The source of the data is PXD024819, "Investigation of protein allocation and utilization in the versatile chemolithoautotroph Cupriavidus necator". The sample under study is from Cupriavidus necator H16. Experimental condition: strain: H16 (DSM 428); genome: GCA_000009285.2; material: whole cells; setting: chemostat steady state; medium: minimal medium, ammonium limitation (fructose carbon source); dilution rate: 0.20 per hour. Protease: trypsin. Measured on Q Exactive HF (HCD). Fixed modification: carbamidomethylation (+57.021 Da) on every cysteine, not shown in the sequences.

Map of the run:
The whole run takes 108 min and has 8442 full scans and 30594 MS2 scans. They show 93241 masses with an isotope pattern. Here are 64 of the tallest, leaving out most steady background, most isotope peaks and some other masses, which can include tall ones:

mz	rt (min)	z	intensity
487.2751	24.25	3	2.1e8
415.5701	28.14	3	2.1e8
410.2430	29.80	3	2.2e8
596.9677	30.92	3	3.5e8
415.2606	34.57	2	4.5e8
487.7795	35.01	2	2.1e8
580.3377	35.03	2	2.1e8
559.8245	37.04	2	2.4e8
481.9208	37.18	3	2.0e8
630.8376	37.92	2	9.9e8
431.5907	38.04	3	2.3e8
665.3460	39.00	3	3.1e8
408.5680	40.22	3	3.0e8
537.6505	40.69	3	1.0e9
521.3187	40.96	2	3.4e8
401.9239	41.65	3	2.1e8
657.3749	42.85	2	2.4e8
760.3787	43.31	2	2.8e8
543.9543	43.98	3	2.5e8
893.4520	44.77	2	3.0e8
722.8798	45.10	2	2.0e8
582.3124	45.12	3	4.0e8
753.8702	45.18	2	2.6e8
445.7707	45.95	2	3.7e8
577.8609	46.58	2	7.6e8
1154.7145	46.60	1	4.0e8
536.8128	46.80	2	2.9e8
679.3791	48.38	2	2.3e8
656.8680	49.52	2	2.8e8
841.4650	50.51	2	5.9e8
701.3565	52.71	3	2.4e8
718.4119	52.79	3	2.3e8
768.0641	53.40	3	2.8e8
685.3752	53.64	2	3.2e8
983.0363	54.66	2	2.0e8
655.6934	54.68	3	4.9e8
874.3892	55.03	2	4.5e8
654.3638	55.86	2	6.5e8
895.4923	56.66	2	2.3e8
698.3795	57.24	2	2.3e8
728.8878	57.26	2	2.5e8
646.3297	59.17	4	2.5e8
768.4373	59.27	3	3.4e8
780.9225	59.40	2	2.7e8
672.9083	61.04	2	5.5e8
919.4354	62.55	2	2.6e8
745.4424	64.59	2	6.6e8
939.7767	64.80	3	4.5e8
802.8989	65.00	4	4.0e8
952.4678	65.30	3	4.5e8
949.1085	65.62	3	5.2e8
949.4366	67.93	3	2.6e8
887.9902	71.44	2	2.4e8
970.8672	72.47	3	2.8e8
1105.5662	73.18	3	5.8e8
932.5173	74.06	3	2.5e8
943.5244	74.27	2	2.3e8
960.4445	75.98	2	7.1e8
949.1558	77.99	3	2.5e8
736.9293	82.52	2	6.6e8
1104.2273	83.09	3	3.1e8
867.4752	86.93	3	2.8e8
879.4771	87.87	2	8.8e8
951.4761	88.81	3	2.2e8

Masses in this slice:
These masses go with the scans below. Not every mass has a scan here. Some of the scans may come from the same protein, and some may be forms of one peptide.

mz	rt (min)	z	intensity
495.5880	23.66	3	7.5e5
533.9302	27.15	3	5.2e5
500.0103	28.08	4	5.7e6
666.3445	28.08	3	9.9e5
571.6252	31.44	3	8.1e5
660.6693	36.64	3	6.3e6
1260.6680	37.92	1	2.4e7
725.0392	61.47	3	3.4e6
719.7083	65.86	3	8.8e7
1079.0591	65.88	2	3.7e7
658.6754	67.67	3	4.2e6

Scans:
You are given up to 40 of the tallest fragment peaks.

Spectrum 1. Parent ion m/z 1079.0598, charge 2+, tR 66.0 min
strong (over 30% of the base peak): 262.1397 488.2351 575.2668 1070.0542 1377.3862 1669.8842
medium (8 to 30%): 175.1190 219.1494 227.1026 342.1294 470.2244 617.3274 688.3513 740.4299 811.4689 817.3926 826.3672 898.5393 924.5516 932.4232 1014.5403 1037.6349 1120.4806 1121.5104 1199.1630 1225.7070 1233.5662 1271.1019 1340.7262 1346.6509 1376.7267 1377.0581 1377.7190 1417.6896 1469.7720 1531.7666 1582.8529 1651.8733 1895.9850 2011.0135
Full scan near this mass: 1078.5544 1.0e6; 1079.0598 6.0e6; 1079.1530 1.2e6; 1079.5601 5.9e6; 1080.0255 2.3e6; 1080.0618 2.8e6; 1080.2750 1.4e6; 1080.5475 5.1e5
Proposed peptides:
* ELRDIIAILGMDELSPEDK, 99%
Source protein: ATP synthase subunit beta (atpD, Q0K5M7)
Explained peaks: 227.10 [internal PE]; 262.14 [y2]; 342.13 [internal PED]; 470.22 [y4-H2O]; 488.24 [y4]; 575.27 [y5]; 688.35 [y6]; 740.43 [b6]; 811.47 [b7]; 817.39 [y7]; 924.55 [b8]; 932.42 [y8]; 1014.54 [y18++]; 1037.63 [b9]; 1070.05 [precursor-H2O++]; 1120.48 [y10]; 1225.71 [b11]; 1233.57 [y11]; 1340.73 [b12]; 1346.65 [y12]; 1417.69 [y13]; 1469.77 [b13]; 1582.85 [b14]; 1651.87 [b15-H2O]; 1669.88 [b15]; 1895.99 [b17]; 2011.01 [b18]

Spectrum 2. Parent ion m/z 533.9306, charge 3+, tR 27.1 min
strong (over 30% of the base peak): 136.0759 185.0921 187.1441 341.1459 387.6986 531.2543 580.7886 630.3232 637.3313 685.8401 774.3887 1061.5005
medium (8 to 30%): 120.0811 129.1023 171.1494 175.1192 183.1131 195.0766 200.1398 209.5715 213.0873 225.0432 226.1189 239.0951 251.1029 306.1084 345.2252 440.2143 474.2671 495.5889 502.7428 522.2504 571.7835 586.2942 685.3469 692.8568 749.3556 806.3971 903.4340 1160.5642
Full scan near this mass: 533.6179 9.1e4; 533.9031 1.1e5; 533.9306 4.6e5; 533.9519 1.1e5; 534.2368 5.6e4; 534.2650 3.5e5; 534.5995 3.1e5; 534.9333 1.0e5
Proposed peptides:
* DPQVVGTEHYEVAR, 99%
Source protein: ATP synthase subunit beta (atpD, Q0K5M7)
Explained peaks: 136.08 [immonium Y]; 175.12 [y1]; 185.09 [a2]; 195.08 [b2-H2O]; 213.09 [b2]; 226.12 [internal PQ]; 341.15 [b3]; 345.23 [y3]; 387.70 [y6++]; 440.21 [b4]; 474.27 [y4]; 495.59 [y13+++]; 502.74 [y8++]; 531.25 [y9++]; 571.78 [y10-H2O++]; 580.79 [y10++]; 630.32 [y11++]; 637.33 [y5]; 685.35 [y12-H2O++]; 685.84 [y12-NH3++]; 774.39 [y6]; 903.43 [y7]; 1061.50 [y9]; 1160.56 [y10]

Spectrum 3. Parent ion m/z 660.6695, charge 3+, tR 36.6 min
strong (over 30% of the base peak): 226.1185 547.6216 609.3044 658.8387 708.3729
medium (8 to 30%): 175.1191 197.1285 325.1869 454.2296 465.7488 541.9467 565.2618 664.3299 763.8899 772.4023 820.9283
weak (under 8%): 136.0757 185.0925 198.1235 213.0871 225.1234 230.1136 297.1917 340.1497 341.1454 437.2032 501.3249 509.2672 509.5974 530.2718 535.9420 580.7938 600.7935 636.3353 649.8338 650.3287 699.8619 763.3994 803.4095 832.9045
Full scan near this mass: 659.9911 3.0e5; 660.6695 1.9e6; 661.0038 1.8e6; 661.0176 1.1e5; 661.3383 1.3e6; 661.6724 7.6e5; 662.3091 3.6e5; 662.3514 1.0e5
Proposed peptides:
* (pyro)-QLDPQVVGTEHYEVARR, 99%
Source protein: ATP synthase subunit beta (atpD, Q0K5M7)
Explained peaks: 136.08 [immonium Y]; 175.12 [y1]; 185.09 [internal DP-CO]; 197.13 [a2]; 198.12 [internal PQ-CO]; 213.09 [internal DP]; 225.12 [b2]; 226.12 [internal PQ]; 325.19 [internal PQV]; 340.15 [b3]; 341.15 [internal DPQ]; 437.20 [b4]; 454.23 [internal LDPQ]; 465.75 [y7++]; 501.32 [y4]; 530.27 [y8++]; 547.62 [y14+++]; 565.26 [b5]; 580.79 [y9++]; 600.79 [y10-NH3++]; 609.30 [y10++]; 636.34 [a6]; 649.83 [y11-H2O++]; 650.33 [y11-NH3++]; 658.84 [y11++]; 664.33 [b6]; 699.86 [y12-NH3++]; 708.37 [y12++]; 763.40 [b7]; 763.89 [y13-NH3++]; 772.40 [y13++]; 820.93 [y14++]

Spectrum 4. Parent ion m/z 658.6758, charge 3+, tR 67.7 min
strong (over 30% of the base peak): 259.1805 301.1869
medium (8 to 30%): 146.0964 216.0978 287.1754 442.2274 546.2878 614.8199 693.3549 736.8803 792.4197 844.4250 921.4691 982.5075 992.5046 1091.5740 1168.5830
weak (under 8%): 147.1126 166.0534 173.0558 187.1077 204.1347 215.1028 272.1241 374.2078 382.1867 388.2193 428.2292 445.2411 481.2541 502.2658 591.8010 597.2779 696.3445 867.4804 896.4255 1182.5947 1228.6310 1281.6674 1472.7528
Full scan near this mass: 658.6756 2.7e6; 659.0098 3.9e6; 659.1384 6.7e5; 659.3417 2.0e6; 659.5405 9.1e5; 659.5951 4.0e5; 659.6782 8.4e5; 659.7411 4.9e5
Proposed peptides:
* (+26)-FLSQPFHVAEVFTGSPGK, 80%
Source protein: ATP synthase subunit beta (atpD, Q0K5M7), if the peptide is right
Explained peaks: 146.10 [a1]; 147.11 [y1]; 187.11 [y2-NH3]; 204.13 [y2]; 216.10 [internal SQ]; 259.18 [a2]; 287.18 [b2]; 301.19 [y3]; 374.21 [b3]; 382.19 [internal PFH]; 388.22 [y4]; 442.23 [b7++]; 445.24 [y5]; 481.25 [internal PFHV]; 502.27 [b4]; 546.29 [y6]; 591.80 [b10++]; 614.82 [y12++]; 693.35 [y7]; 736.88 [y14++]; 792.42 [y8]; 844.43 [y16++]; 921.47 [y9]; 982.51 [b8]; 992.50 [y10]; 1091.57 [y11]; 1182.59 [b10]; 1228.63 [y12]; 1281.67 [b11]; 1472.75 [y14]

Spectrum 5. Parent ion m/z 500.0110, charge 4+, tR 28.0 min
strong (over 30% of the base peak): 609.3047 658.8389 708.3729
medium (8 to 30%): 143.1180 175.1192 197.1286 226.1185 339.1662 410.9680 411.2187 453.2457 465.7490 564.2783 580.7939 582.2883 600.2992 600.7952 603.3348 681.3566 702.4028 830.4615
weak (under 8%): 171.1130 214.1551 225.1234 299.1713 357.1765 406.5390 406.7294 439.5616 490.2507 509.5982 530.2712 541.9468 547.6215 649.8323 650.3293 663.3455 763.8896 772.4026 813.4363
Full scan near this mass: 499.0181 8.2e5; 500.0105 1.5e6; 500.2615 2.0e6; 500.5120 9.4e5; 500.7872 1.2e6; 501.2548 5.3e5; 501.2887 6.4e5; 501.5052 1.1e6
Relative to scan 3, this peptide measures about 17.03 Da heavier. Recurring here: that scan's y7++, y8++, y9++, y10++, y11++, y12++, y13++ and y14+++. Moved by the same mass: scan 3's b3 to 357.18, b5 to 582.29, b6 to 681.36.
Proposed peptides:
* QLDPQVVGTEHYEVARR, 99%
Source protein: ATP synthase subunit beta (atpD, Q0K5M7)
Explained peaks: 175.12 [y1]; 214.16 [a2]; 225.12 [b2-NH3]; 226.12 [internal PQ]; 339.17 [b3-H2O]; 357.18 [b3]; 406.54 [y10+++]; 410.97 [y14++++]; 411.22 [y14++++ 13C]; 439.56 [y11+++]; 465.75 [y7++]; 530.27 [y8++]; 547.62 [y14+++]; 564.28 [b5-H2O]; 580.79 [y9++]; 582.29 [b5]; 600.30 [y10-H2O++]; 600.80 [y10-NH3++]; 609.30 [y10++]; 649.83 [y11-H2O++]; 650.33 [y11-NH3++]; 658.84 [y11++]; 663.35 [b6-H2O]; 681.36 [b6]; 708.37 [y12++]; 763.89 [y13-NH3++]; 772.40 [y13++]
Further peaks fit a co-eluting peptide: AVQVIVDEK, 2+, precursor 500.79. Ions: 171.11 [b2]; 299.17 [b3]; 490.25 [y4]; 603.33 [y5]; 702.40 [y6]; 830.46 [y7]

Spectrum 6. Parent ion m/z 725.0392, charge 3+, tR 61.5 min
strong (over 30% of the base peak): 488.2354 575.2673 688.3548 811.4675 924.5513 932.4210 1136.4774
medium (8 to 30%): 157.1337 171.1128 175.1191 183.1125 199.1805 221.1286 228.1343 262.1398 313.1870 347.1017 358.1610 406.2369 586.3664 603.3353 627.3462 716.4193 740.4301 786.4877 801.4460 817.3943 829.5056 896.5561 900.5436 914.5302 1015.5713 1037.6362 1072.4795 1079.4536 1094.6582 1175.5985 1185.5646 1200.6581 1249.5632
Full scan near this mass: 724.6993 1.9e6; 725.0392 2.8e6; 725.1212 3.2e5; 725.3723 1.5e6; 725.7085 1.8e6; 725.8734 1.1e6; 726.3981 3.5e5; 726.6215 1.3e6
Against scan 1, this peptide measures about 15.99 Da heavier. The peaks in common include that scan's b8, b9, y2, y4, y5, y6, y7 and y8. Moved by the same mass: scan 1's y10 to 1136.48, y11 to 1249.56.
Proposed peptides:
* ELRDIIAILGM(ox)DELSPEDK, 99%
Source protein: ATP synthase subunit beta (atpD, Q0K5M7)
Explained peaks: 171.11 [internal LG]; 262.14 [y2]; 358.16 [internal DEL]; 406.24 [b7++]; 488.24 [y4]; 575.27 [y5]; 627.35 [b5]; 688.35 [y6]; 740.43 [b6]; 811.47 [b7]; 817.39 [y7]; 896.56 [a8]; 924.55 [b8]; 932.42 [y8]; 1037.64 [b9]; 1072.48 [y10-CH4SO]; 1079.45 [y9]; 1094.66 [b10]; 1136.48 [y10]; 1185.56 [y11-CH4SO]; 1249.56 [y11]

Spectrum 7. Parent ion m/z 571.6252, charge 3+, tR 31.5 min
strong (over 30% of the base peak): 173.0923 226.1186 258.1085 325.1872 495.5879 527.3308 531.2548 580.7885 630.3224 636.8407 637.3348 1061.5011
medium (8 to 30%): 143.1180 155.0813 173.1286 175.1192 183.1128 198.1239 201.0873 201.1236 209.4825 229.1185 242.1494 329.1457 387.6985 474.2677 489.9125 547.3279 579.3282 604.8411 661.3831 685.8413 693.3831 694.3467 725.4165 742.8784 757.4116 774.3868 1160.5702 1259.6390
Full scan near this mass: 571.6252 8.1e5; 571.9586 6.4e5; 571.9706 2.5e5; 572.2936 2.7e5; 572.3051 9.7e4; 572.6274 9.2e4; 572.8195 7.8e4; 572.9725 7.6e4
Relative to scan 2, the neutral mass is about 113.08 Da heavier. Shared peaks include that scan's y6, y6++, y9, y9++, y10, y10++, y11++ and y13+++.
Proposed peptides:
* LDPQVVGTEHYEVAR, 99%
Source protein: ATP synthase subunit beta (atpD, Q0K5M7)
Explained peaks: 175.12 [y1]; 201.12 [a2]; 229.12 [b2]; 325.19 [internal PQV]; 387.70 [y6++]; 474.27 [y4]; 495.59 [y13+++]; 531.25 [y9++]; 580.79 [y10++]; 630.32 [y11++]; 637.33 [y5]; 685.84 [y12-NH3++]; 694.35 [y12++]; 742.88 [y13++]; 774.39 [y6]; 1061.50 [y9]; 1160.57 [y10]; 1259.64 [y11]

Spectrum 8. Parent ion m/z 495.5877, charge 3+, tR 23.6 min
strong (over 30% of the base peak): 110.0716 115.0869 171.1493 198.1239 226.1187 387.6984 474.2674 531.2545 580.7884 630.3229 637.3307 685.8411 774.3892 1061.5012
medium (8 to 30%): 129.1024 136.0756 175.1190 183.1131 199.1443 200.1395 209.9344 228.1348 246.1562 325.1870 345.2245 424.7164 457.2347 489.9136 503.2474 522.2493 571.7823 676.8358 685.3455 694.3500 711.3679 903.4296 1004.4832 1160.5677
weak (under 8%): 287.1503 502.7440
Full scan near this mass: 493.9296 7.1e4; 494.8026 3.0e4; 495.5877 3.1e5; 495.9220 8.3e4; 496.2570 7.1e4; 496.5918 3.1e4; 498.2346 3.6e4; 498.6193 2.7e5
Relative to scan 2, this peptide measures about 115.03 Da lighter. Shared peaks include scan 2's y6++, y7, y8++, y9, y9++, y10, y10++ and y11++. Moved by the same mass: scan 2's b3 to 226.12 (b2 here), b4 to 325.19 (b3 here).
Proposed peptides:
* PQVVGTEHYEVAR, 99%
Source protein: ATP synthase subunit beta (atpD, Q0K5M7)
Explained peaks: 110.07 [immonium H]; 136.08 [immonium Y]; 171.15 [internal VV-CO]; 175.12 [y1]; 198.12 [a2]; 199.14 [internal VV]; 200.14 [internal QV-CO]; 226.12 [b2]; 228.13 [internal QV]; 246.16 [y2]; 325.19 [b3]; 345.22 [y3]; 387.70 [y6++]; 424.72 [b8++]; 474.27 [y4]; 489.91 [precursor-NH3+++]; 502.74 [y8++]; 503.25 [y8++ 13C]; 522.25 [y9-H2O++]; 531.25 [y9++]; 571.78 [y10-H2O++]; 580.79 [y10++]; 630.32 [y11++]; 637.33 [y5]; 685.35 [y12-H2O++]; 685.84 [y12-NH3++]; 694.35 [y12++]; 711.37 [b7]; 774.39 [y6]; 903.43 [y7]; 1004.48 [y8]; 1061.50 [y9]; 1160.57 [y10]

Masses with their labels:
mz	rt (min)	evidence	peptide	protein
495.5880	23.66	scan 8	PQVVGTEHYEVAR	atpD
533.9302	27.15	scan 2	DPQVVGTEHYEVAR	atpD
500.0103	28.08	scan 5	QLDPQVVGTEHYEVARR	atpD
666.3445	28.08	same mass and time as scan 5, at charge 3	QLDPQVVGTEHYEVARR	atpD
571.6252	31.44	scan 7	LDPQVVGTEHYEVAR	atpD
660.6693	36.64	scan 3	(pyro)-QLDPQVVGTEHYEVARR	atpD
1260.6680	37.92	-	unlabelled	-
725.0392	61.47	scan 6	ELRDIIAILGM(ox)DELSPEDK	atpD
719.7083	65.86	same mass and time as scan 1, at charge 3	ELRDIIAILGMDELSPEDK	atpD
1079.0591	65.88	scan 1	ELRDIIAILGMDELSPEDK	atpD
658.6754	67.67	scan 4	(+26)-FLSQPFHVAEVFTGSPGK (uncertain)	atpD, if the peptide is right

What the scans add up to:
- Scans 1, 2, 3, 5, 6, 7 and 8: 5 peptides of ATP synthase subunit beta (atpD, Q0K5M7). These scans cover residues 350-366 and 376-394 of its 467 residues. Scan 4 may belong here too.